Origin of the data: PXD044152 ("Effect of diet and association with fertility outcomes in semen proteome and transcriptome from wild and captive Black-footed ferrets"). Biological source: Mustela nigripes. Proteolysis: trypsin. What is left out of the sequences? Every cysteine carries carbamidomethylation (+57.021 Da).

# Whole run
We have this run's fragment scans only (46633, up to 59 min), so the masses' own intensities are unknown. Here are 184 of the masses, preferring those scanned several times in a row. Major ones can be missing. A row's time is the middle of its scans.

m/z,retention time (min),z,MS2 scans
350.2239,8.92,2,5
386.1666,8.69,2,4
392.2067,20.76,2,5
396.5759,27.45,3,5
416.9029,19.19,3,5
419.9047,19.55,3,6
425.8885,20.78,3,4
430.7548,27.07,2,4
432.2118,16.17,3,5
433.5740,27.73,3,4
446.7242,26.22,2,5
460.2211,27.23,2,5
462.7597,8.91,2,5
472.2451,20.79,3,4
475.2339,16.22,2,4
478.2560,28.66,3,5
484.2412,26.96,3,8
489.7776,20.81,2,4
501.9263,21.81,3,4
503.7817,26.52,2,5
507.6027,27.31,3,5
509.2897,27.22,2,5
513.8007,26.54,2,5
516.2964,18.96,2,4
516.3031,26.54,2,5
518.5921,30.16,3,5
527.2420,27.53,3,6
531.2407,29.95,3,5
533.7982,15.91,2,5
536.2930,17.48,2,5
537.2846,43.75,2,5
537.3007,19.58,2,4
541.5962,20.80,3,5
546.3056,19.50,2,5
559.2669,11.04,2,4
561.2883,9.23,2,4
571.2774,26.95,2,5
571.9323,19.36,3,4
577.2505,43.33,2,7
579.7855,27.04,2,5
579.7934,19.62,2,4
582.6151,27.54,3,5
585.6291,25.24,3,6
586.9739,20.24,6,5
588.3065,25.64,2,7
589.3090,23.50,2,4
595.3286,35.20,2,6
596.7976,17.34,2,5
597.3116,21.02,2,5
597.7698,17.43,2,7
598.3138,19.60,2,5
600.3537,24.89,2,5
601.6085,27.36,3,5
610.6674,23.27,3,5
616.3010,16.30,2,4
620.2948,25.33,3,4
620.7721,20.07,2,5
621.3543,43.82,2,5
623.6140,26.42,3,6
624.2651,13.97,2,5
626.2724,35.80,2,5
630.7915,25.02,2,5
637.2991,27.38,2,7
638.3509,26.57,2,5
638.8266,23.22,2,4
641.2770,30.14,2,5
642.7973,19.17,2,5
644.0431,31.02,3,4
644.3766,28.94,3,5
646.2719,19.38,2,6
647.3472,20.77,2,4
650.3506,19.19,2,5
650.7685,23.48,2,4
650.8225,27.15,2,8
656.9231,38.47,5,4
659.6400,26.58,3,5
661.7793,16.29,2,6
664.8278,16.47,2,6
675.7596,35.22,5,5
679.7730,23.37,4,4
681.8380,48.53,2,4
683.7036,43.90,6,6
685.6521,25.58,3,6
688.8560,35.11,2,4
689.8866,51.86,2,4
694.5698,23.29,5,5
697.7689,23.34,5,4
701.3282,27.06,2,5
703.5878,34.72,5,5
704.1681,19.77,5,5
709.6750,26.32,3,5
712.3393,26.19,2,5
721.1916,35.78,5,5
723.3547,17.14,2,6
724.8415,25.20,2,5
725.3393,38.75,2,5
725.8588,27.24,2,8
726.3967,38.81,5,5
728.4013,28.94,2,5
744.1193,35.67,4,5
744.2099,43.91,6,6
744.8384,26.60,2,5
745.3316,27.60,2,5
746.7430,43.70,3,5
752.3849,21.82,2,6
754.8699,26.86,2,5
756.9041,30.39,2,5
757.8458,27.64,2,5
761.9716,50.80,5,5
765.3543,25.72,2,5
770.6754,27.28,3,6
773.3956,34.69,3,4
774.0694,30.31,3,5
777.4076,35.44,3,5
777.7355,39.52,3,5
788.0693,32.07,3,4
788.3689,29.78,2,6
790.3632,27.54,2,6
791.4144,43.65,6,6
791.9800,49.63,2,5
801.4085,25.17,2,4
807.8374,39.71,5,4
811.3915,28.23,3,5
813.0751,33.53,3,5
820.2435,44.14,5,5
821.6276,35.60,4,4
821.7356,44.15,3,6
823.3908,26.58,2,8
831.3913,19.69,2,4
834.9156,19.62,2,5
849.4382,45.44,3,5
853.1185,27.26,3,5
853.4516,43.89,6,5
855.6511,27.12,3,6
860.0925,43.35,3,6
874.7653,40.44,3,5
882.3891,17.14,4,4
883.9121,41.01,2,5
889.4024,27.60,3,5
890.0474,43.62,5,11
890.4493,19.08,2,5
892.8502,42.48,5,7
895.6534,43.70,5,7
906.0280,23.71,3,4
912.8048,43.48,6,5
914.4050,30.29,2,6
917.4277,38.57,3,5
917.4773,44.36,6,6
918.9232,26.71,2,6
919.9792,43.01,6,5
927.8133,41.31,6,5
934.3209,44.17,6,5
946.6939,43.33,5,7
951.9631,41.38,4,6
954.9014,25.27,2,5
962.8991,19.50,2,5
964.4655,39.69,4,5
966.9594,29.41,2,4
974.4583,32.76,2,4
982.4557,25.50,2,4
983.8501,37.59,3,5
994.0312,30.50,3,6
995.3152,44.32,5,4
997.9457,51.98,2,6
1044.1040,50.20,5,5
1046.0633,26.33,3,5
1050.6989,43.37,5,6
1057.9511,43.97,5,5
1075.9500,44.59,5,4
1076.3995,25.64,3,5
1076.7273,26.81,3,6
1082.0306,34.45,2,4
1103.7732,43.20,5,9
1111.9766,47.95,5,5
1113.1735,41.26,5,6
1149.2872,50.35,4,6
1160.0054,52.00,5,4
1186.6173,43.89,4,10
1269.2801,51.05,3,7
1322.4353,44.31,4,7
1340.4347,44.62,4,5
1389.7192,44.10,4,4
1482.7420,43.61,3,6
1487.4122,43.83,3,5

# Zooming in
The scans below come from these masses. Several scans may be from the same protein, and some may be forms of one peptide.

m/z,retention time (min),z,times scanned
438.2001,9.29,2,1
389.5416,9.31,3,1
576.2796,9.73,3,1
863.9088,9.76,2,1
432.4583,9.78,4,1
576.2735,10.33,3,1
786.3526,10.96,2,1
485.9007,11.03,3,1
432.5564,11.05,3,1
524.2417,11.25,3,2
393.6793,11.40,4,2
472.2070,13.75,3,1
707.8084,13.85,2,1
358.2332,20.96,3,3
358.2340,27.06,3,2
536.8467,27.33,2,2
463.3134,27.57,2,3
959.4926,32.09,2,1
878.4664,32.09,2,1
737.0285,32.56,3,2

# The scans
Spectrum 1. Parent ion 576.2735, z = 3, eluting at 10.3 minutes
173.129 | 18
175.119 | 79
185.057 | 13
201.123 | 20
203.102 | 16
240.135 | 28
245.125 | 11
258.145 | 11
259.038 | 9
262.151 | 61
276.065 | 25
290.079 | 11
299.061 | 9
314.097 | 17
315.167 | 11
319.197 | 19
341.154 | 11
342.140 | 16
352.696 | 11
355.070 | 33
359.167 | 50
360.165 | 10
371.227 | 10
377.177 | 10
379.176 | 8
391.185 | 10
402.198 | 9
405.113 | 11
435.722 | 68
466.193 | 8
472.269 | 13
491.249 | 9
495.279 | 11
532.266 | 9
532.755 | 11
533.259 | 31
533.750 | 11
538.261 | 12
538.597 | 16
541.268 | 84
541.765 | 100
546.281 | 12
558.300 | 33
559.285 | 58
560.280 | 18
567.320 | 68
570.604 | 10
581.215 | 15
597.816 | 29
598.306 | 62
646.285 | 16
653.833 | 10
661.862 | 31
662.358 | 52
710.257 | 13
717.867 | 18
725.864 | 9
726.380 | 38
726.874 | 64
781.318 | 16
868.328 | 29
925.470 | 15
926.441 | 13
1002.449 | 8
Likeliest peptide: DCEKIPNIHECRR 99%
Fragment assignments:
m/z 175.119: y(1)
m/z 276.065: b(2)
m/z 371.227: int. EKI
m/z 379.176: y(5) 2+
m/z 405.113: b(3)
m/z 435.722: y(6) 2+
m/z 491.249: y(3)
m/z 532.266: y(8)-H2O 2+
m/z 532.755: y(8)-NH3 2+
m/z 541.268: y(8) 2+
m/z 541.765: y(8) 2+ 13C
m/z 570.604: p-NH3 3+
m/z 597.816: y(9) 2+
m/z 646.285: b(5)
m/z 661.862: y(10) 2+
m/z 717.867: y(11)-NH3 2+
m/z 726.380: y(11) 2+

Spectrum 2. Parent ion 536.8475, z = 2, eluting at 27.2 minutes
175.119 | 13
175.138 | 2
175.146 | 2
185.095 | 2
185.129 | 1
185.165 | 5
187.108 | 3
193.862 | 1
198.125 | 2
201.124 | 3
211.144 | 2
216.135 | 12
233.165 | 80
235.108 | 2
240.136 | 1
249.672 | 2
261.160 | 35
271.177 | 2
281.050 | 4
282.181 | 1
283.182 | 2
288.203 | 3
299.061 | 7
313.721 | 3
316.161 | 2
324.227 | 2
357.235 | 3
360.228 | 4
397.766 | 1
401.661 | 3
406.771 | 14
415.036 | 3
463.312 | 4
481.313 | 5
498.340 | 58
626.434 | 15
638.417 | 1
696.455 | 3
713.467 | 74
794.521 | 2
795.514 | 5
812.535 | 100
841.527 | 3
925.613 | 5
Likeliest peptide: FIVSKPILR 99%
Fragment assignments:
m/z 175.119: y(1)
m/z 187.108: int. VS
m/z 198.125: int. SK-H2O
m/z 211.144: int. PI
m/z 216.135: int. SK
m/z 233.165: a(2)
m/z 249.672: y(4) 2+
m/z 261.160: b(2)
m/z 271.177: y(2)-NH3
m/z 288.203: y(2)
m/z 313.721: y(5) 2+
m/z 324.227: int. PIL
m/z 357.235: y(6) 2+
m/z 360.228: b(3)
m/z 397.766: y(7)-H2O 2+
m/z 406.771: y(7) 2+
m/z 463.312: y(8) 2+
m/z 481.313: y(4)-NH3
m/z 498.340: y(4)
m/z 626.434: y(5)
m/z 713.467: y(6)
m/z 794.521: y(7)-H2O
m/z 795.514: y(7)-NH3
m/z 812.535: y(7)
m/z 925.613: y(8)

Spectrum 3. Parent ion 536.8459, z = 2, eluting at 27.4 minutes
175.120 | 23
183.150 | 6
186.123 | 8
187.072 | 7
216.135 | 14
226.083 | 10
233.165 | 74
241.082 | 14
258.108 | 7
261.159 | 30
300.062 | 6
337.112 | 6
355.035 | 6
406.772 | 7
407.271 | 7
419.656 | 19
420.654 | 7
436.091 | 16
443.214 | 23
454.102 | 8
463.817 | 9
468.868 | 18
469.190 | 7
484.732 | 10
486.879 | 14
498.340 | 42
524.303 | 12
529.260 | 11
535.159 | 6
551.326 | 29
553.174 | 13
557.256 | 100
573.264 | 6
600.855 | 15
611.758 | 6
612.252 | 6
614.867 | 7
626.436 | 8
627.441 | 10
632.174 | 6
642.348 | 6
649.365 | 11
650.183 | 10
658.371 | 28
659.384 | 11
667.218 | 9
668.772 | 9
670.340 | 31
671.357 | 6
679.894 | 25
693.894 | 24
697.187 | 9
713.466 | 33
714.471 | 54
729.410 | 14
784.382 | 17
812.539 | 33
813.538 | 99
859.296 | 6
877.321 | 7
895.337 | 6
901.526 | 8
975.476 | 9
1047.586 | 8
Same precursor as scan 2 and at about the same time. Recurring here: scan 2's b(2), y(1), y(4), y(5), y(6), y(7) and y(7) 2+.
Likeliest peptide: FIVSKPILR 99%
Fragment assignments:
m/z 175.120: y(1)
m/z 233.165: a(2)
m/z 261.159: b(2)
m/z 406.772: y(7) 2+
m/z 498.340: y(4)
m/z 626.436: y(5)
m/z 713.466: y(6)
m/z 812.539: y(7)

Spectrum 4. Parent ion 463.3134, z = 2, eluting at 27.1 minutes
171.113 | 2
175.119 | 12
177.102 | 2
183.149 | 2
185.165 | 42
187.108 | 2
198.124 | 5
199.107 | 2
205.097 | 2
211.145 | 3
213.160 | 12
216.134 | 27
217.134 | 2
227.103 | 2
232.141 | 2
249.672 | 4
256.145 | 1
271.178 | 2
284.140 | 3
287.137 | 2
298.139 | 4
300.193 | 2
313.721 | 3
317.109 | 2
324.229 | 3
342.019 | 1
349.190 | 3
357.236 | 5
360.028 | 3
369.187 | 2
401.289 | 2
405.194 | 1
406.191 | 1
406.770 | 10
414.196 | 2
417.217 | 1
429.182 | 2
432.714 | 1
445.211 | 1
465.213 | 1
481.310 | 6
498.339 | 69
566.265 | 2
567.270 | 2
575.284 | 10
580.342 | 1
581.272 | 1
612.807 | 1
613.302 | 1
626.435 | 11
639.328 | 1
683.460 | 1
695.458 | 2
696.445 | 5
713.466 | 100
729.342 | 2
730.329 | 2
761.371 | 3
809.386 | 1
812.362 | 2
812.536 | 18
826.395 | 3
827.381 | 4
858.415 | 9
Against scan 3, the neutral mass is about 147.07 Da lighter. Shared peaks include scan 3's y(1), y(4), y(5), y(6), y(7) and y(7) 2+.
Likeliest peptide: IVSKPILR 99%
Fragment assignments:
m/z 175.119: y(1)
m/z 183.149: int. PI-CO
m/z 185.165: a(2)
m/z 187.108: int. VS
m/z 198.124: int. SK-H2O
m/z 211.145: int. PI
m/z 213.160: b(2)
m/z 216.134: int. SK
m/z 249.672: y(4) 2+
m/z 271.178: y(2)-NH3
m/z 300.193: b(3)
m/z 313.721: y(5) 2+
m/z 324.229: int. PIL
m/z 357.236: y(6) 2+
m/z 401.289: y(3)
m/z 406.770: y(7) 2+
m/z 481.310: y(4)-NH3
m/z 498.339: y(4)
m/z 626.435: y(5)
m/z 695.458: y(6)-H2O
m/z 696.445: y(6)-NH3
m/z 713.466: y(6)
m/z 812.536: y(7)

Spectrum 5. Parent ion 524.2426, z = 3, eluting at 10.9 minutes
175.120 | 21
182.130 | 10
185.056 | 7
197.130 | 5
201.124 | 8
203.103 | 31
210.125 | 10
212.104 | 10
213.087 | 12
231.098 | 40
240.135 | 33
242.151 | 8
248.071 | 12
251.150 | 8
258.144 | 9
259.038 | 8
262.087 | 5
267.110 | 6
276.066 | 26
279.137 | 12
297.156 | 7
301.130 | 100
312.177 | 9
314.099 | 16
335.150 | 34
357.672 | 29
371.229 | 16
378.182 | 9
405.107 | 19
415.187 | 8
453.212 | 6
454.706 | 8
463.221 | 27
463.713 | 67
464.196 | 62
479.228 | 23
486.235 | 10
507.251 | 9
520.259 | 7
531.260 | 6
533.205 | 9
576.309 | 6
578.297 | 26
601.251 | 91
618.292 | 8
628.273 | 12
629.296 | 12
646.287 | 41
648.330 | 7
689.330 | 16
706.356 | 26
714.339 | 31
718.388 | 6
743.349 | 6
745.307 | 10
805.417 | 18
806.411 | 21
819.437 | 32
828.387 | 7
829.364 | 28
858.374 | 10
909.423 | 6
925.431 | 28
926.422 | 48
Compared with scan 1, the neutral mass is about 156.09 Da lighter. The peaks in common include scan 1's b(2), b(3), b(5) and y(1). Moved by the same mass, divided by the ion's charge: that scan's y(3) to 335.150 (y(2) here), y(5) 2+ to 301.130 (y(4) 2+ here), y(6) 2+ to 357.672 (y(5) 2+ here), y(8) 2+ to 463.221 (y(7) 2+ here), y(11) 2+ to 648.330 (y(10) 2+ here).
Likeliest peptide: DCEKIPNIHECR 99%
Fragment assignments:
m/z 175.120: y(1)
m/z 212.104: int. PN
m/z 240.135: int. EK-H2O
m/z 248.071: a(2)
m/z 251.150: int. IH
m/z 258.144: int. EK
m/z 267.110: b(4) 2+
m/z 276.066: b(2)
m/z 301.130: y(4) 2+
m/z 335.150: y(2)
m/z 357.672: y(5) 2+
m/z 371.229: int. EKI
m/z 405.107: b(3)
m/z 454.706: y(7)-NH3 2+
m/z 463.221: y(7) 2+
m/z 464.196: y(3)
m/z 531.260: int. CEKI
m/z 533.205: b(4)
m/z 601.251: y(4)
m/z 618.292: a(5)
m/z 628.273: b(5)-H2O
m/z 646.287: b(5)
m/z 648.330: y(10) 2+
m/z 714.339: y(5)
m/z 743.349: b(6)
m/z 828.387: y(6)
m/z 925.431: y(7)

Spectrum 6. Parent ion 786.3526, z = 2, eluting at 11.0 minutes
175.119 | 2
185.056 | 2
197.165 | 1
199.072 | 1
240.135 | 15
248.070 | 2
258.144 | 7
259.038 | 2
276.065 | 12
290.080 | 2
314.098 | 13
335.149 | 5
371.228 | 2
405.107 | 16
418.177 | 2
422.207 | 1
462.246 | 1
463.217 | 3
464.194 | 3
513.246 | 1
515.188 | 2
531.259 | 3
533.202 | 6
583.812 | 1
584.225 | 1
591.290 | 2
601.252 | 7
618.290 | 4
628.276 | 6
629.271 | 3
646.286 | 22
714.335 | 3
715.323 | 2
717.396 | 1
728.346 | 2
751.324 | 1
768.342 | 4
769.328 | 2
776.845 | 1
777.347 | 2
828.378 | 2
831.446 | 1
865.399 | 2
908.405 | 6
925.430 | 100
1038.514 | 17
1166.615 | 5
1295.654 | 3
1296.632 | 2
Likeliest peptide: DCEKIPNIHECR with an M+1 precursor 90%
Fragment assignments:
m/z 175.119: y(1)
m/z 240.135: int. EK-H2O
m/z 248.070: a(2)
m/z 258.144: int. EK
m/z 276.065: b(2)
m/z 290.080: int. CE
m/z 335.149: y(2)
m/z 371.228: int. EKI
m/z 405.107: b(3)
m/z 418.177: int. CEK
m/z 462.246: int. PNIH
m/z 463.217: y(7) 2+
m/z 464.194: y(3)
m/z 515.188: b(4)-H2O
m/z 531.259: int. CEKI
m/z 533.202: b(4)
m/z 583.812: y(9) 2+
m/z 584.225: y(4)-NH3
m/z 591.290: int. PNIHE
m/z 601.252: y(4)
m/z 618.290: a(5)
m/z 628.276: b(5)-H2O
m/z 646.286: b(5)
m/z 714.335: y(5)
m/z 728.346: y(11) 2+
m/z 751.324: int. PNIHEC
m/z 777.347: p-NH3 2+
m/z 828.378: y(6)
m/z 908.405: y(7)-NH3
m/z 925.430: y(7)
m/z 1038.514: y(8)
m/z 1166.615: y(9)
m/z 1295.654: y(10)

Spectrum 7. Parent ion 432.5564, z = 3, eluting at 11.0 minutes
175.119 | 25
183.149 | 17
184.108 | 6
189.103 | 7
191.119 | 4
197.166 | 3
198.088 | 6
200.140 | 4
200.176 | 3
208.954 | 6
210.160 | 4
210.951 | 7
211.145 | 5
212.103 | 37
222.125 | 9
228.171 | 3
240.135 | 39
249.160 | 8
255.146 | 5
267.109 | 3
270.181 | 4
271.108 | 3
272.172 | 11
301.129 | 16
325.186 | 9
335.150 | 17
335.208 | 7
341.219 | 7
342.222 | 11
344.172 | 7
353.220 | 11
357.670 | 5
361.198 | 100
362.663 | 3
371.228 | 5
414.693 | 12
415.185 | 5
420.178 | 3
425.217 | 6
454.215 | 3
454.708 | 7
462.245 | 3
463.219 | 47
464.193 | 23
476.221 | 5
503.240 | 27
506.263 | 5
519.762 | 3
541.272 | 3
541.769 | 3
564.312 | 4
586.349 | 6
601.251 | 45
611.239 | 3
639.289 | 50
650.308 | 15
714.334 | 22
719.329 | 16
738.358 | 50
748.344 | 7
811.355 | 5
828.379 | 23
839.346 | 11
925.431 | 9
Relative to scan 5, this peptide measures about 275.06 Da lighter. Recurring here: scan 5's y(3), y(4), y(4) 2+, y(5), y(5) 2+, y(6), y(7) and y(7) 2+. Shifted by that mass: scan 5's b(5) to 371.228 (b(3) here).
Likeliest peptide: EKIPNIHECR 99%
Fragment assignments:
m/z 175.119: y(1)
m/z 240.135: b(2)-H2O
m/z 301.129: y(4) 2+
m/z 325.186: int. IPN
m/z 335.150: y(2)
m/z 353.220: b(3)-H2O
m/z 357.670: y(5) 2+
m/z 371.228: b(3)
m/z 414.693: y(6) 2+
m/z 454.215: y(7)-H2O 2+
m/z 454.708: y(7)-NH3 2+
m/z 462.245: int. PNIH
m/z 463.219: y(7) 2+
m/z 464.193: y(3)
m/z 519.762: y(8) 2+
m/z 564.312: b(5)-H2O
m/z 601.251: y(4)
m/z 714.334: y(5)
m/z 811.355: y(6)-NH3
m/z 828.379: y(6)
m/z 925.431: y(7)

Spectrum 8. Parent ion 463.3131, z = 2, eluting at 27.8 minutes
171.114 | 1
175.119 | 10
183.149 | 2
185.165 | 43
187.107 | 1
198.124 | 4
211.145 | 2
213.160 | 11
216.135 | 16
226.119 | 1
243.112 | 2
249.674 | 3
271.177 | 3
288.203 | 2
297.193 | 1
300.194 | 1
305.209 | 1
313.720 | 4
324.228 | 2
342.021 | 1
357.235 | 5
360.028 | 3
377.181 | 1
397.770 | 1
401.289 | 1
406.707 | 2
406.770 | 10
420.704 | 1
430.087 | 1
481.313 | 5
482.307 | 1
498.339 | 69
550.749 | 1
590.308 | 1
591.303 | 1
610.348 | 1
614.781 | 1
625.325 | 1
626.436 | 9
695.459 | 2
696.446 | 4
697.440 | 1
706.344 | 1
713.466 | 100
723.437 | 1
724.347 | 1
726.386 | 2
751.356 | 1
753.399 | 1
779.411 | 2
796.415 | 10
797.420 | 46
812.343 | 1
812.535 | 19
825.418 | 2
Same precursor as scan 4. Recurring here: scan 4's y(4), y(4) 2+, y(5), y(5) 2+, y(6), y(6) 2+, y(7) and y(7) 2+.
Likeliest peptide: IVSKPILR 99%
Fragment assignments:
m/z 175.119: y(1)
m/z 183.149: int. PI-CO
m/z 185.165: a(2)
m/z 187.107: int. VS
m/z 198.124: int. SK-H2O
m/z 211.145: int. PI
m/z 213.160: b(2)
m/z 216.135: int. SK
m/z 249.674: y(4) 2+
m/z 271.177: y(2)-NH3
m/z 288.203: y(2)
m/z 300.194: b(3)
m/z 305.209: y(5)-NH3 2+
m/z 313.720: y(5) 2+
m/z 324.228: int. PIL
m/z 357.235: y(6) 2+
m/z 397.770: y(7)-H2O 2+
m/z 401.289: y(3)
m/z 406.770: y(7) 2+
m/z 481.313: y(4)-NH3
m/z 498.339: y(4)
m/z 626.436: y(5)
m/z 695.459: y(6)-H2O
m/z 696.446: y(6)-NH3
m/z 713.466: y(6)
m/z 812.535: y(7)

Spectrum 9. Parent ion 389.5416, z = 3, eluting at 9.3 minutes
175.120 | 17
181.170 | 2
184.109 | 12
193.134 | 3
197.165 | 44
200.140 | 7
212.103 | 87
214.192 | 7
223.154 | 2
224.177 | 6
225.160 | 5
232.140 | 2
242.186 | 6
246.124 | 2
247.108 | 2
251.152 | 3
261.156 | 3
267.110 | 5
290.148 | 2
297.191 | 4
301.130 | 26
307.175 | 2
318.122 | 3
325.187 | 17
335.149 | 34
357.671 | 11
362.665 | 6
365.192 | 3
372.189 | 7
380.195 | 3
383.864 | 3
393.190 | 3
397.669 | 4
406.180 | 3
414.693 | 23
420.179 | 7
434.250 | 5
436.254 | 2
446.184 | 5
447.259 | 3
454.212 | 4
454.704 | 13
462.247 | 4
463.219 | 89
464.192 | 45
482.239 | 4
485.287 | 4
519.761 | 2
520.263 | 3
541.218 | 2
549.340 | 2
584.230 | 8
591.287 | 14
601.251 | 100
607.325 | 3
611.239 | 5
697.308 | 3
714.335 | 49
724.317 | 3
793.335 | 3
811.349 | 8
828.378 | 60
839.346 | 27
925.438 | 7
Compared with scan 7, the neutral mass is about 129.04 Da lighter. Recurring here: scan 7's y(4) 2+, y(5), y(5) 2+, y(6), y(6) 2+, y(7), y(7) 2+ and y(8) 2+. Moved by the same mass: that scan's b(3) to 242.186 (b(2) here).
Likeliest peptide: KIPNIHECR 99%
Fragment assignments:
m/z 175.120: y(1)
m/z 184.109: int. PN-CO
m/z 212.103: int. PN
m/z 214.192: a(2)
m/z 223.154: int. IH-CO
m/z 224.177: b(2)-H2O
m/z 225.160: b(2)-NH3
m/z 242.186: b(2)
m/z 251.152: int. IH
m/z 267.110: int. HE
m/z 301.130: y(4) 2+
m/z 318.122: y(2)-NH3
m/z 325.187: int. IPN
m/z 335.149: y(2)
m/z 357.671: y(5) 2+
m/z 365.192: int. NIH
m/z 380.195: int. IHE
m/z 383.864: p-NH3 3+
m/z 406.180: y(6)-NH3 2+
m/z 414.693: y(6) 2+
m/z 436.254: b(4)-NH3
m/z 446.184: y(3)-H2O
m/z 454.212: y(7)-H2O 2+
m/z 454.704: y(7)-NH3 2+
m/z 462.247: int. PNIH
m/z 463.219: y(7) 2+
m/z 464.192: y(3)
m/z 519.761: y(8) 2+
m/z 520.263: y(8) 2+ 13C
m/z 549.340: b(5)-NH3
m/z 584.230: y(4)-NH3
m/z 591.287: int. PNIHE
m/z 601.251: y(4)
m/z 697.308: y(5)-NH3
m/z 714.335: y(5)
m/z 811.349: y(6)-NH3
m/z 828.378: y(6)
m/z 925.438: y(7)

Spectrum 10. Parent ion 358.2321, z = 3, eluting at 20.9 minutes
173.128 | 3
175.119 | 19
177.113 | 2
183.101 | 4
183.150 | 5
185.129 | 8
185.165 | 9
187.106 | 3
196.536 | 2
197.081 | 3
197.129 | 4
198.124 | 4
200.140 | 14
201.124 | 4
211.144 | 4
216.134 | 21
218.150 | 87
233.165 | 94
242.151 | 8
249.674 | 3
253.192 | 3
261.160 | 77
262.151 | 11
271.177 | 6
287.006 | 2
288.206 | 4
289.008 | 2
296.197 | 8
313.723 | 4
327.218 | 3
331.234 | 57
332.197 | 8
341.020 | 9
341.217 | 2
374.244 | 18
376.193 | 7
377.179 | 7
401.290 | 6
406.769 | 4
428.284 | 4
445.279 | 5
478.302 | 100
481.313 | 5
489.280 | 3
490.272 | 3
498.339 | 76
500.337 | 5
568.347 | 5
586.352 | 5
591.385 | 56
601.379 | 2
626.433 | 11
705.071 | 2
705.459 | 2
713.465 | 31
The same neutral mass as scan 3, at another charge, but 7 min earlier. Shared peaks include that scan's b(2), y(1), y(4), y(5), y(6) and y(7) 2+.
Likeliest peptide: FIVSKPILR 99%
Fragment assignments:
m/z 175.119: y(1)
m/z 233.165: a(2)
m/z 249.674: y(4) 2+
m/z 261.160: b(2)
m/z 271.177: y(2)-NH3
m/z 288.206: y(2)
m/z 313.723: y(5) 2+
m/z 401.290: y(3)
m/z 406.769: y(7) 2+
m/z 428.284: int. IVSK
m/z 481.313: y(4)-NH3
m/z 498.339: y(4)
m/z 626.433: y(5)
m/z 713.465: y(6)

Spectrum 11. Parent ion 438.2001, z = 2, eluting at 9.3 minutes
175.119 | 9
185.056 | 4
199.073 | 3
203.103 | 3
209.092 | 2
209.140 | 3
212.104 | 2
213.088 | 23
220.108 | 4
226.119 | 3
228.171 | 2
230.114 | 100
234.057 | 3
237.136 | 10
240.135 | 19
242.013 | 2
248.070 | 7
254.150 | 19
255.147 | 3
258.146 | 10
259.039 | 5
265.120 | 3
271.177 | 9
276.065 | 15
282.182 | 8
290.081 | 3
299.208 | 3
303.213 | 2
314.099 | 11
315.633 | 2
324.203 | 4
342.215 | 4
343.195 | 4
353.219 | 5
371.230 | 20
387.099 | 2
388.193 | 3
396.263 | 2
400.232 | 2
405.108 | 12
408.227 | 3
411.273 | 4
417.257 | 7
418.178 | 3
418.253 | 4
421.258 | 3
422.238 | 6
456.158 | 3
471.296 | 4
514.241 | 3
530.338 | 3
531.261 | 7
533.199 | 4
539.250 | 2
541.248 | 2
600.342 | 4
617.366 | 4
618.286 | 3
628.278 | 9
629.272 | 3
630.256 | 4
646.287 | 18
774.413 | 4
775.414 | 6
Against scan 5, the neutral mass is about 695.32 Da lighter. Recurring here: that scan's b(2), b(3), b(4) and b(5). Shifted by that mass: that scan's y(7) to 230.114 (y(2) here).
Likeliest peptide: DCEKIPN 85%; else anything else 15%
Fragment assignments:
m/z 212.104: y(2)-H2O
m/z 213.088: y(2)-NH3
m/z 230.114: y(2)
m/z 240.135: int. EK-H2O
m/z 248.070: a(2)
m/z 258.146: int. EK
m/z 276.065: b(2)
m/z 290.081: int. CE
m/z 343.195: y(3)
m/z 353.219: int. EKI-H2O
m/z 371.230: int. EKI
m/z 387.099: b(3)-H2O
m/z 405.108: b(3)
m/z 418.178: int. CEK
m/z 471.296: y(4)
m/z 531.261: int. CEKI
m/z 533.199: b(4)
m/z 600.342: y(5)
m/z 628.278: b(5)-H2O
m/z 629.272: b(5)-NH3
m/z 646.287: b(5)

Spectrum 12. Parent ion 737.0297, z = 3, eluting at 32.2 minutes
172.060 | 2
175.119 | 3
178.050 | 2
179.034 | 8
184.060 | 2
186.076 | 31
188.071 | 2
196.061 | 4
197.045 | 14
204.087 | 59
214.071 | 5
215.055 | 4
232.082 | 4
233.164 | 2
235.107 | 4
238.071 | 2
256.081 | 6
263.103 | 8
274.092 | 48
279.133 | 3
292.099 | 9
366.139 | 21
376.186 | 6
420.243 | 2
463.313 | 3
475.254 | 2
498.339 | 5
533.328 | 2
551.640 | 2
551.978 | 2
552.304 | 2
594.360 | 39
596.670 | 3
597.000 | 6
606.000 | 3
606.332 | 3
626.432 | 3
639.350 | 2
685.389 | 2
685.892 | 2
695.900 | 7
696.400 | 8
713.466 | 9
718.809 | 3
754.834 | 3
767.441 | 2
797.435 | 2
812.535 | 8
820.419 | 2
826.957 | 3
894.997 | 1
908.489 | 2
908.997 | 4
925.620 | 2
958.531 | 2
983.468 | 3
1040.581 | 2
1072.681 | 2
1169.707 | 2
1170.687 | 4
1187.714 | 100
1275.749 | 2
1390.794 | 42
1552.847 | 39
Likeliest peptide: DFIVS(+1021.36)KPILR 90%
Fragment assignments:
m/z 175.119: y(1)
m/z 186.076: oxonium HexNAc-H2O
m/z 204.087: oxonium HexNAc
m/z 235.107: a(2)
m/z 263.103: b(2)
m/z 274.092: oxonium NeuAc-H2O
m/z 292.099: oxonium NeuAc
m/z 366.139: oxonium HexHexNAc
m/z 376.186: b(3)
m/z 463.313: y(8) 2+
m/z 475.254: b(4)
m/z 498.339: y(4)
m/z 594.360: Y0 2+
m/z 626.432: y(5)
m/z 695.900: Y1 2+
m/z 696.400: Y1 2+ 13C
m/z 713.466: y(6)
m/z 812.535: y(7)
m/z 925.620: y(8)
m/z 1072.681: y(9)
m/z 1187.714: Y0
m/z 1390.794: Y1

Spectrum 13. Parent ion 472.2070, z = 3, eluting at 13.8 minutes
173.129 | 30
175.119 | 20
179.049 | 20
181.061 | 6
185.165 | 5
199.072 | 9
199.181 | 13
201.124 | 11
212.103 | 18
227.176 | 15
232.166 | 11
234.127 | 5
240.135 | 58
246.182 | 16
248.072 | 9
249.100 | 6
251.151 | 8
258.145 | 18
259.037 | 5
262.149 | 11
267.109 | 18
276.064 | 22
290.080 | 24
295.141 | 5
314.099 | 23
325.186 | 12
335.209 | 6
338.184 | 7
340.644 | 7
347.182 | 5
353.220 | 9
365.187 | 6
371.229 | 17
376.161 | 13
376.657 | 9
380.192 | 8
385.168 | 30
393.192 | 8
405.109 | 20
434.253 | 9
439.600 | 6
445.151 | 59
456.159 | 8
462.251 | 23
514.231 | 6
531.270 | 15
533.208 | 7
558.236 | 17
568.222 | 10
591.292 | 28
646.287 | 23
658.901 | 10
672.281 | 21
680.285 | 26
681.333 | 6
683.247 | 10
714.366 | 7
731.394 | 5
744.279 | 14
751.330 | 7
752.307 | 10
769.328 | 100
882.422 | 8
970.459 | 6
Compared with scan 5, the neutral mass is about 156.11 Da lighter. The peaks in common include scan 5's b(2), b(3), b(4), b(4) 2+ and b(5). Shifted by that mass: scan 5's y(2) to 179.049 (y(1) here), y(4) to 445.151 (y(3) here), y(5) to 558.236 (y(4) here), y(6) to 672.281 (y(5) here), y(7) to 769.328 (y(6) here).
Likeliest peptide: DCEKIPNIHEC 99%
Fragment assignments:
m/z 179.049: y(1)
m/z 212.103: int. PN
m/z 240.135: int. EK-H2O
m/z 248.072: a(2)
m/z 251.151: int. IH
m/z 258.145: int. EK
m/z 267.109: b(4) 2+
m/z 276.064: b(2)
m/z 290.080: y(2)-H2O
m/z 325.186: int. IPN
m/z 353.220: int. EKI-H2O
m/z 371.229: int. EKI
m/z 376.161: y(6)-H2O 2+
m/z 376.657: y(6)-NH3 2+
m/z 380.192: int. IHE
m/z 385.168: y(6) 2+
m/z 405.109: b(3)
m/z 445.151: y(3)
m/z 462.251: int. PNIH
m/z 533.208: b(4)
m/z 558.236: y(4)
m/z 591.292: int. PNIHE
m/z 646.287: b(5)
m/z 672.281: y(5)
m/z 751.330: y(6)-H2O
m/z 752.307: y(6)-NH3
m/z 769.328: y(6)
m/z 882.422: y(7)
m/z 970.459: b(8)

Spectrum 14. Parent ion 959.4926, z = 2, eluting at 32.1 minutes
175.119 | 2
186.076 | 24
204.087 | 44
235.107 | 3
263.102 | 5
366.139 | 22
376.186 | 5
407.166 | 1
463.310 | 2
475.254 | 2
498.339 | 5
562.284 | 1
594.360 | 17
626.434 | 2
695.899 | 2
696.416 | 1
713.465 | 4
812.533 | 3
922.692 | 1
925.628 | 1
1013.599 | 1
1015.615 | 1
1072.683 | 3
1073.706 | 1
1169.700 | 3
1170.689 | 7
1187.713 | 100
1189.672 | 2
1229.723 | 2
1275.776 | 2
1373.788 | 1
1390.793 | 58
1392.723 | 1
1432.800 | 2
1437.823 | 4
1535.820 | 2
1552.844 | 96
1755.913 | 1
Likeliest peptide: DFIVS(+730.26)KPILR 90%
Fragment assignments:
m/z 175.119: y(1)
m/z 186.076: oxonium HexNAc-H2O
m/z 204.087: oxonium HexNAc
m/z 235.107: a(2)
m/z 263.102: b(2)
m/z 366.139: oxonium HexHexNAc
m/z 376.186: b(3)
m/z 463.310: y(8) 2+
m/z 475.254: b(4)
m/z 498.339: y(4)
m/z 562.284: b(5)
m/z 594.360: Y0 2+
m/z 626.434: y(5)
m/z 695.899: Y1 2+
m/z 713.465: y(6)
m/z 812.533: y(7)
m/z 1013.599: b(9)
m/z 1072.683: y(9)
m/z 1187.713: Y0
m/z 1390.793: Y1

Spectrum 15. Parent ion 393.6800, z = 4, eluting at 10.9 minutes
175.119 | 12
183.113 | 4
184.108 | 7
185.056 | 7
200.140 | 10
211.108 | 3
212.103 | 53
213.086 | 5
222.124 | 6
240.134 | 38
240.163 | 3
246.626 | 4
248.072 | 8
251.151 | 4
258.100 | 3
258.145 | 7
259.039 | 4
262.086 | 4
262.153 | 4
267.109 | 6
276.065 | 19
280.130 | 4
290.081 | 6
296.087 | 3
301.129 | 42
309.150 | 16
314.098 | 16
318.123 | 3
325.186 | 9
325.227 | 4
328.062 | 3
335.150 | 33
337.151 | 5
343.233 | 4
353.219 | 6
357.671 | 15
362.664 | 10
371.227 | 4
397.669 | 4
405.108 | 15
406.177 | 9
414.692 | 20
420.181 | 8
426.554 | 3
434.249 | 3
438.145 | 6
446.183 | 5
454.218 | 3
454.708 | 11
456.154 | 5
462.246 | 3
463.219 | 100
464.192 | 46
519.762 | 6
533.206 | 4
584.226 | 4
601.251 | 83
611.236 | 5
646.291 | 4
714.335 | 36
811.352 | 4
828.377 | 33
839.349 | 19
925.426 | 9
Likeliest peptide: DCEKIPNIHECR with an M+1 precursor 90%
Fragment assignments:
m/z 175.119: y(1)
m/z 184.108: int. PN-CO
m/z 212.103: int. PN
m/z 240.134: int. EK-H2O
m/z 248.072: a(2)
m/z 251.151: int. IH
m/z 258.100: b(4)-H2O 2+
m/z 258.145: int. EK
m/z 262.086: int. CE-CO
m/z 267.109: int. HE
m/z 276.065: b(2)
m/z 290.081: int. CE
m/z 301.129: y(4) 2+
m/z 309.150: y(7) 3+
m/z 318.123: y(2)-NH3
m/z 325.186: int. IPN
m/z 335.150: y(2)
m/z 353.219: int. EKI-H2O
m/z 357.671: y(5) 2+
m/z 371.227: int. EKI
m/z 405.108: b(3)
m/z 406.177: y(6)-NH3 2+
m/z 414.692: y(6) 2+
m/z 446.183: y(3)-H2O
m/z 454.218: y(7)-H2O 2+
m/z 454.708: y(7)-NH3 2+
m/z 462.246: int. PNIH
m/z 463.219: y(7) 2+
m/z 464.192: y(3)
m/z 519.762: y(8) 2+
m/z 533.206: b(4)
m/z 584.226: y(4)-NH3
m/z 601.251: y(4)
m/z 646.291: b(5)
m/z 714.335: y(5)
m/z 811.352: y(6)-NH3
m/z 828.377: y(6)
m/z 925.426: y(7)

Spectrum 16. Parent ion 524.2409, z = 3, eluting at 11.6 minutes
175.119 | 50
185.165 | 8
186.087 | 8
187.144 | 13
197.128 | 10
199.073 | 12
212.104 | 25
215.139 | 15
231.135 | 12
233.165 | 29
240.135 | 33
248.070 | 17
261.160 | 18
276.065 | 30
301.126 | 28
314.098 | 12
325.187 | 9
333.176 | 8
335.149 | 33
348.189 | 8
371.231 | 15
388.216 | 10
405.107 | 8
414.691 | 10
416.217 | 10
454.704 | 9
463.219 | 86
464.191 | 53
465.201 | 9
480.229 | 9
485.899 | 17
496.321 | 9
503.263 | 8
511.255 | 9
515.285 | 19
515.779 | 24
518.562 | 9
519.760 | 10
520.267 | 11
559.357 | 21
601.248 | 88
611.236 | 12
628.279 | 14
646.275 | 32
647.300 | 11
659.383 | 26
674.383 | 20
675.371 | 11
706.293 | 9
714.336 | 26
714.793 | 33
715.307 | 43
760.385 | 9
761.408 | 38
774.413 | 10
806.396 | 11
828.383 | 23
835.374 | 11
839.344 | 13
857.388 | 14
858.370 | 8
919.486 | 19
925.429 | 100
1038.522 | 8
Same precursor as scan 5. The peaks in common include scan 5's y(2), y(3), y(4), y(4) 2+, y(5), y(6), y(7) and y(7) 2+.
Likeliest peptide: DCEKIPNIHECR 99%
Fragment assignments:
m/z 175.119: y(1)
m/z 212.104: int. PN
m/z 248.070: a(2)
m/z 276.065: b(2)
m/z 301.126: y(4) 2+
m/z 325.187: int. IPN
m/z 335.149: y(2)
m/z 371.231: int. EKI
m/z 405.107: b(3)
m/z 414.691: y(6) 2+
m/z 454.704: y(7)-NH3 2+
m/z 463.219: y(7) 2+
m/z 464.191: y(3)
m/z 485.899: y(11) 3+
m/z 511.255: y(8)-NH3 2+
m/z 518.562: p-NH3 3+
m/z 519.760: y(8) 2+
m/z 520.267: y(8) 2+ 13C
m/z 601.248: y(4)
m/z 628.279: b(5)-H2O
m/z 646.275: b(5)
m/z 714.336: y(5)
m/z 828.383: y(6)
m/z 857.388: b(7)
m/z 925.429: y(7)
m/z 1038.522: y(8)

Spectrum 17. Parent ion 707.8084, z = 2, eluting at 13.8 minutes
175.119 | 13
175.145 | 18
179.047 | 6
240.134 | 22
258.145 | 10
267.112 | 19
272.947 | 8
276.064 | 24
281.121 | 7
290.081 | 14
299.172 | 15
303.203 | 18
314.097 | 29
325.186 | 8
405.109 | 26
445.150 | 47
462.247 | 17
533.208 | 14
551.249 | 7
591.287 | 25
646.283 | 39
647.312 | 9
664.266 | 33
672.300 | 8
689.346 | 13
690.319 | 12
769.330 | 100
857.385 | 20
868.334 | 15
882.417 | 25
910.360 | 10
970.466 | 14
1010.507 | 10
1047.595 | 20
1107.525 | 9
Same neutral mass as scan 13, at another charge and at about the same time. Recurring here: scan 13's b(3), b(4), b(5), b(8), y(1), y(3), y(6) and y(7).
Likeliest peptide: DCEKIPNIHEC 99%
Fragment assignments:
m/z 179.047: y(1)
m/z 240.134: int. EK-H2O
m/z 258.145: int. EK
m/z 276.064: b(2)
m/z 290.081: y(2)-H2O
m/z 325.186: int. IPN
m/z 405.109: b(3)
m/z 445.150: y(3)
m/z 462.247: int. PNIH
m/z 533.208: b(4)
m/z 591.287: int. PNIHE
m/z 646.283: b(5)
m/z 769.330: y(6)
m/z 857.385: b(7)
m/z 882.417: y(7)
m/z 970.466: b(8)
m/z 1010.507: y(8)
m/z 1107.525: b(9)

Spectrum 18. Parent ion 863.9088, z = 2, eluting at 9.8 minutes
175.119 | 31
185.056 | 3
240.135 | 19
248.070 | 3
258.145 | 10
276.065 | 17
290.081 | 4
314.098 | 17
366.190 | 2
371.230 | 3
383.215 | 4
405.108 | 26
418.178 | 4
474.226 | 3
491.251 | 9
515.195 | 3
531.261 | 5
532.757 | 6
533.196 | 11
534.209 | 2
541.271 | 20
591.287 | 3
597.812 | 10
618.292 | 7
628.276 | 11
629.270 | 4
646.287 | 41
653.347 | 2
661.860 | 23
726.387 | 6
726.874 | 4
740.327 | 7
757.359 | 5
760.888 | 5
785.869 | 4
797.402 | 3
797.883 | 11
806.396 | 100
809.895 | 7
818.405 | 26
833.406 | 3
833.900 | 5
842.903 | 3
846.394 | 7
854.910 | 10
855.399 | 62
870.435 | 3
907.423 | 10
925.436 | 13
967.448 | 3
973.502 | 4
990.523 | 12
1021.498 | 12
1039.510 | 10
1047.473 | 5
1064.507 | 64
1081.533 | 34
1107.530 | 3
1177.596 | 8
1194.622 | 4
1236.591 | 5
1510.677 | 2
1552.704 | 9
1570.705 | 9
Same neutral mass as scan 1, in a different charge state. Recurring here: that scan's b(3), b(5), y(1), y(3), y(8) 2+, y(9) 2+, y(10) 2+ and y(11) 2+.
Likeliest peptide: DCEKIPNIHECRR 99%
Fragment assignments:
m/z 175.119: y(1)
m/z 240.135: int. EK-H2O
m/z 248.070: a(2)
m/z 258.145: int. EK
m/z 276.065: b(2)
m/z 290.081: int. CE
m/z 371.230: int. EKI
m/z 405.108: b(3)
m/z 418.178: int. CEK
m/z 474.226: y(3)-NH3
m/z 491.251: y(3)
m/z 515.195: b(4)-H2O
m/z 531.261: int. CEKI
m/z 532.757: y(8)-NH3 2+
m/z 541.271: y(8) 2+
m/z 591.287: int. PNIHE
m/z 597.812: y(9) 2+
m/z 618.292: a(5)
m/z 628.276: b(5)-H2O
m/z 646.287: b(5)
m/z 653.347: y(10)-NH3 2+
m/z 661.860: y(10) 2+
m/z 726.387: y(11) 2+
m/z 740.327: y(5)-NH3
m/z 757.359: y(5)
m/z 797.883: y(12)-NH3 2+
m/z 806.396: y(12) 2+
m/z 854.910: p-H2O 2+
m/z 855.399: p-NH3 2+
m/z 870.435: y(6)
m/z 967.448: y(7)-NH3
m/z 1064.507: y(8)-NH3
m/z 1081.533: y(8)
m/z 1107.530: b(9)
m/z 1177.596: y(9)-NH3
m/z 1194.622: y(9)
m/z 1552.704: b(12)

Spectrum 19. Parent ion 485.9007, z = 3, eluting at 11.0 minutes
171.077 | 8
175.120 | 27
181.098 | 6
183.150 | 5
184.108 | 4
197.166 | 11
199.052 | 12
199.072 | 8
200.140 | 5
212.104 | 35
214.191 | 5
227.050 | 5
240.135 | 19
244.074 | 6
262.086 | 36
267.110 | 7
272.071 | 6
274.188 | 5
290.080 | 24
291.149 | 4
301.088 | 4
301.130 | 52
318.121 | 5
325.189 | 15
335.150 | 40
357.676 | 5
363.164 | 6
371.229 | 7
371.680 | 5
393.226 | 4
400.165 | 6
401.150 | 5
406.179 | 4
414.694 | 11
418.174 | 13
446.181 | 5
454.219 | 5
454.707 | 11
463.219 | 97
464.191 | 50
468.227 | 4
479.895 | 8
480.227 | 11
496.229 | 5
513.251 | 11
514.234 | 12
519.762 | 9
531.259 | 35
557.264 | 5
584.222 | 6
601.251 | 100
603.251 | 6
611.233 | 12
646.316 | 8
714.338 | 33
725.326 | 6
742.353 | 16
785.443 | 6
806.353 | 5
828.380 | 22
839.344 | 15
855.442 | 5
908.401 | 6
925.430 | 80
Against scan 16, this peptide measures about 115.02 Da lighter. The peaks in common include that scan's y(4), y(4) 2+, y(5), y(6), y(6) 2+, y(7), y(7) 2+ and y(8) 2+. Shifted by that mass: that scan's b(3) to 290.080 (b(2) here), b(5) to 531.259 (b(4) here), b(7) to 742.353 (b(6) here).
Likeliest peptide: CEKIPNIHECR 99%
Fragment assignments:
m/z 175.120: y(1)
m/z 184.108: int. PN-CO
m/z 212.104: int. PN
m/z 262.086: a(2)
m/z 267.110: int. HE
m/z 272.071: b(2)-H2O
m/z 290.080: b(2)
m/z 301.130: y(4) 2+
m/z 318.121: y(2)-NH3
m/z 325.189: int. IPN
m/z 335.150: y(2)
m/z 357.676: y(5) 2+
m/z 363.164: b(6)-NH3 2+
m/z 371.229: int. EKI
m/z 371.680: b(6) 2+
m/z 400.165: b(3)-H2O
m/z 401.150: b(3)-NH3
m/z 406.179: y(6)-NH3 2+
m/z 414.694: y(6) 2+
m/z 418.174: b(3)
m/z 446.181: y(3)-H2O
m/z 454.219: y(7)-H2O 2+
m/z 454.707: y(7)-NH3 2+
m/z 463.219: y(7) 2+
m/z 464.191: y(3)
m/z 479.895: p-H2O 3+
m/z 480.227: p-NH3 3+
m/z 513.251: b(4)-H2O
m/z 514.234: b(4)-NH3
m/z 519.762: y(8) 2+
m/z 531.259: b(4)
m/z 584.222: y(4)-NH3
m/z 601.251: y(4)
m/z 714.338: y(5)
m/z 725.326: b(6)-NH3
m/z 742.353: b(6)
m/z 828.380: y(6)
m/z 855.442: b(7)
m/z 908.401: y(7)-NH3
m/z 925.430: y(7)

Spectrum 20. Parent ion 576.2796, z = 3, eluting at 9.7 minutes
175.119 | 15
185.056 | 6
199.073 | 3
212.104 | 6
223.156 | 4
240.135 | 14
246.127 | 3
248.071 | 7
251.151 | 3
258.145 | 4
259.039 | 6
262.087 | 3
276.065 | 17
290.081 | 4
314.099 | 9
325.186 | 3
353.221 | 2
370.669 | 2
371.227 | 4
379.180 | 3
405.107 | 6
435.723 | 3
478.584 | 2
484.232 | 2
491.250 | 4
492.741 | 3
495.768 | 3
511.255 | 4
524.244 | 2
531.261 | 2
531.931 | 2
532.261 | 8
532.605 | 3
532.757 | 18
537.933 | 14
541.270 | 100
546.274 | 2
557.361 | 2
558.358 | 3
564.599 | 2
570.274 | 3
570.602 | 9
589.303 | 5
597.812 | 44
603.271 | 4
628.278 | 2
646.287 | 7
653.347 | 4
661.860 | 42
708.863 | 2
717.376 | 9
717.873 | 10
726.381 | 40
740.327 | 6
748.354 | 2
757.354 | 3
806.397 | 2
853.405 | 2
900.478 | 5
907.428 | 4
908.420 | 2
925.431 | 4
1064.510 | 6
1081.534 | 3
The same neutral mass as scan 18, in a different charge state and at about the same time. The peaks in common include that scan's y(3), y(5), y(8), y(8) 2+, y(9) 2+, y(10) 2+, y(11) 2+ and y(12) 2+.
Likeliest peptide: DCEKIPNIHECRR 90%
Fragment assignments:
m/z 175.119: y(1)
m/z 212.104: int. PN
m/z 223.156: int. IH-CO
m/z 240.135: int. EK-H2O
m/z 246.127: y(3) 2+
m/z 248.071: a(2)
m/z 251.151: int. IH
m/z 258.145: int. EK
m/z 262.087: int. CE-CO
m/z 276.065: b(2)
m/z 290.081: int. CE
m/z 325.186: int. IPN
m/z 353.221: int. EKI-H2O
m/z 370.669: y(5)-NH3 2+
m/z 371.227: int. EKI
m/z 379.180: y(5) 2+
m/z 405.107: b(3)
m/z 435.723: y(6) 2+
m/z 484.232: y(7)-NH3 2+
m/z 491.250: y(3)
m/z 492.741: y(7) 2+
m/z 531.261: int. CEKI
m/z 532.261: y(8)-H2O 2+
m/z 532.757: y(8)-NH3 2+
m/z 537.933: y(12) 3+
m/z 541.270: y(8) 2+
m/z 570.274: p-H2O 3+
m/z 570.602: p-NH3 3+
m/z 589.303: y(9)-NH3 2+
m/z 597.812: y(9) 2+
m/z 603.271: y(4)-NH3
m/z 628.278: b(5)-H2O
m/z 646.287: b(5)
m/z 653.347: y(10)-NH3 2+
m/z 661.860: y(10) 2+
m/z 717.376: y(11)-H2O 2+
m/z 717.873: y(11)-NH3 2+
m/z 726.381: y(11) 2+
m/z 740.327: y(5)-NH3
m/z 757.354: y(5)
m/z 806.397: y(12) 2+
m/z 853.405: y(6)-NH3
m/z 1064.510: y(8)-NH3
m/z 1081.534: y(8)

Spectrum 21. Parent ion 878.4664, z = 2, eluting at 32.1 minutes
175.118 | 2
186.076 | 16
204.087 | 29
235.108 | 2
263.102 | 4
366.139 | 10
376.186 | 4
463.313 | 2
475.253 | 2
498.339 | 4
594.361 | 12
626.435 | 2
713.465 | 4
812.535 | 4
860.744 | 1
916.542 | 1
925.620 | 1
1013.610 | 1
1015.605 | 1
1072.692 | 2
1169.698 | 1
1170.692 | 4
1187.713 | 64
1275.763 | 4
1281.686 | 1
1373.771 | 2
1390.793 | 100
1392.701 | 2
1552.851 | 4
Likeliest peptide: DFIVS(+568.21)KPILR 90%
Fragment assignments:
m/z 175.118: y(1)
m/z 186.076: oxonium HexNAc-H2O
m/z 204.087: oxonium HexNAc
m/z 235.108: a(2)
m/z 263.102: b(2)
m/z 366.139: oxonium HexHexNAc
m/z 376.186: b(3)
m/z 463.313: y(8) 2+
m/z 475.253: b(4)
m/z 498.339: y(4)
m/z 594.361: Y0 2+
m/z 626.435: y(5)
m/z 713.465: y(6)
m/z 812.535: y(7)
m/z 925.620: y(8)
m/z 1013.610: b(9)
m/z 1072.692: y(9)
m/z 1187.713: Y0
m/z 1390.793: Y1

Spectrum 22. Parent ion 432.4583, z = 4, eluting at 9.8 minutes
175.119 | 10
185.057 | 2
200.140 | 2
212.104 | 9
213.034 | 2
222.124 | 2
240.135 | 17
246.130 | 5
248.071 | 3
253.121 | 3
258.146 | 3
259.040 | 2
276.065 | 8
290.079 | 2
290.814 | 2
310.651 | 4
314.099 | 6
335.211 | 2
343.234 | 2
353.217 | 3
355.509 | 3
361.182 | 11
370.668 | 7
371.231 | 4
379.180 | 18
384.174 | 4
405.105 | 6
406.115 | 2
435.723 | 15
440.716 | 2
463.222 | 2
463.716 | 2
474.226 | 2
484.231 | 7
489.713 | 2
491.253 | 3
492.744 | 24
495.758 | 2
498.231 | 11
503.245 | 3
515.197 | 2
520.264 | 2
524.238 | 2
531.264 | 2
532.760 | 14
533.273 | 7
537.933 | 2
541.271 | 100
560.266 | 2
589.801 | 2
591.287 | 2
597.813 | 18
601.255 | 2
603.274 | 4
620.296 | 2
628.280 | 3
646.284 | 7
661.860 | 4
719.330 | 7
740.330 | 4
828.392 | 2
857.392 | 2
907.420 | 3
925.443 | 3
Same neutral mass as scan 18, in a different charge state and at about the same time. Recurring here: that scan's b(2), b(3), b(5), y(1), y(3), y(8) 2+, y(9) 2+ and y(10) 2+.
Likeliest peptide: DCEKIPNIHECRR 99%
Fragment assignments:
m/z 175.119: y(1)
m/z 212.104: int. PN
m/z 240.135: int. EK-H2O
m/z 246.130: y(3) 2+
m/z 248.071: a(2)
m/z 253.121: y(5) 3+
m/z 258.146: int. EK
m/z 276.065: b(2)
m/z 290.079: int. CE
m/z 290.814: y(6) 3+
m/z 310.651: y(4) 2+
m/z 353.217: int. EKI-H2O
m/z 361.182: y(8) 3+
m/z 370.668: y(5)-NH3 2+
m/z 371.231: int. EKI
m/z 379.180: y(5) 2+
m/z 405.105: b(3)
m/z 435.723: y(6) 2+
m/z 474.226: y(3)-NH3
m/z 484.231: y(7)-NH3 2+
m/z 491.253: y(3)
m/z 492.744: y(7) 2+
m/z 515.197: b(4)-H2O
m/z 531.264: int. CEKI
m/z 532.760: y(8)-NH3 2+
m/z 537.933: y(12) 3+
m/z 541.271: y(8) 2+
m/z 591.287: int. PNIHE
m/z 597.813: y(9) 2+
m/z 603.274: y(4)-NH3
m/z 620.296: y(4)
m/z 628.280: b(5)-H2O
m/z 646.284: b(5)
m/z 661.860: y(10) 2+
m/z 740.330: y(5)-NH3
m/z 857.392: b(7)

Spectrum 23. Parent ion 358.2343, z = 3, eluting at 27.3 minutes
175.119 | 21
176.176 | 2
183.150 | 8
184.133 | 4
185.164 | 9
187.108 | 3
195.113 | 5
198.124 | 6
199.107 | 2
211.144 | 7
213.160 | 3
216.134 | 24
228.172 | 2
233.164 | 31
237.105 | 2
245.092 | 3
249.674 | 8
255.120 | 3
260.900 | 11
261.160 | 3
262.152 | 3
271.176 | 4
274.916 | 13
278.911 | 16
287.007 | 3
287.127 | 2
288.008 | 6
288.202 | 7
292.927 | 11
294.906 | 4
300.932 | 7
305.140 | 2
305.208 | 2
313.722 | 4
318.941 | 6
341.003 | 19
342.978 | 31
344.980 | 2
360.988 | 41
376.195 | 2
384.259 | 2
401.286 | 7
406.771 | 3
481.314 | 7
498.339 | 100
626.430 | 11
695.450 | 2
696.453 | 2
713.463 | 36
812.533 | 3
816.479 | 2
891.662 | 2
Same neutral mass as scan 2, at another charge and at about the same time. Recurring here: scan 2's y(2), y(4), y(4) 2+, y(5), y(5) 2+, y(6), y(7) and y(7) 2+.
Likeliest peptide: FIVSKPILR 99%
Fragment assignments:
m/z 175.119: y(1)
m/z 183.150: int. PI-CO
m/z 185.164: int. IV-CO
m/z 187.108: int. VS
m/z 198.124: int. SK-H2O
m/z 211.144: int. PI
m/z 213.160: int. IV
m/z 216.134: int. SK
m/z 233.164: a(2)
m/z 249.674: y(4) 2+
m/z 261.160: b(2)
m/z 271.176: y(2)-NH3
m/z 288.202: y(2)
m/z 305.208: y(5)-NH3 2+
m/z 313.722: y(5) 2+
m/z 384.259: y(3)-NH3
m/z 401.286: y(3)
m/z 406.771: y(7) 2+
m/z 481.314: y(4)-NH3
m/z 498.339: y(4)
m/z 626.430: y(5)
m/z 695.450: y(6)-H2O
m/z 713.463: y(6)
m/z 812.533: y(7)

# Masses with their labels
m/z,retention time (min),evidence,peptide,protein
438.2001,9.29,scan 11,DCEKIPN,WAP domain-containing protein (M3Z1Q1)
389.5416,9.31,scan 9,KIPNIHECR,WAP domain-containing protein (M3Z1Q1)
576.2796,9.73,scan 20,DCEKIPNIHECRR,WAP domain-containing protein (M3Z1Q1)
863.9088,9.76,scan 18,DCEKIPNIHECRR,WAP domain-containing protein (M3Z1Q1)
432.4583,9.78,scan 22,DCEKIPNIHECRR,WAP domain-containing protein (M3Z1Q1)
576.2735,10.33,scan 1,DCEKIPNIHECRR,WAP domain-containing protein (M3Z1Q1)
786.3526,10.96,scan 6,DCEKIPNIHECR with an M+1 precursor,WAP domain-containing protein (M3Z1Q1)
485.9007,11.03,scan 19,CEKIPNIHECR,WAP domain-containing protein (M3Z1Q1)
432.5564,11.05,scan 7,EKIPNIHECR,WAP domain-containing protein (M3Z1Q1)
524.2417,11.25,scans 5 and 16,DCEKIPNIHECR,WAP domain-containing protein (M3Z1Q1)
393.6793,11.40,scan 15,DCEKIPNIHECR with an M+1 precursor,WAP domain-containing protein (M3Z1Q1)
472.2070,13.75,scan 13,DCEKIPNIHEC,WAP domain-containing protein (M3Z1Q1)
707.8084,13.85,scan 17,DCEKIPNIHEC,WAP domain-containing protein (M3Z1Q1)
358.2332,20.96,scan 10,FIVSKPILR,WAP domain-containing protein (M3Z1Q1)
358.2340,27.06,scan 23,FIVSKPILR,WAP domain-containing protein (M3Z1Q1)
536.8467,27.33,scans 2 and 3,FIVSKPILR,WAP domain-containing protein (M3Z1Q1)
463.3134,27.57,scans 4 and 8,IVSKPILR,WAP domain-containing protein (M3Z1Q1)
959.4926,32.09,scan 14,DFIVS(+730.26)KPILR,WAP domain-containing protein (M3Z1Q1)
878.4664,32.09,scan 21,DFIVS(+568.21)KPILR,WAP domain-containing protein (M3Z1Q1)
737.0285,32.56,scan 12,DFIVS(+1021.36)KPILR,WAP domain-containing protein (M3Z1Q1)

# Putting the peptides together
- Scans 1, 2, 3, 4, 5, 6, 7, 8, 9, 10, 11, 12, 13, 14, 15, 16, 17, 18, 19, 20, 21, 22 and 23: 10 peptides of WAP domain-containing protein (M3Z1Q1, Mustela putorius). These scans cover residues 35-57 of its 105 residues.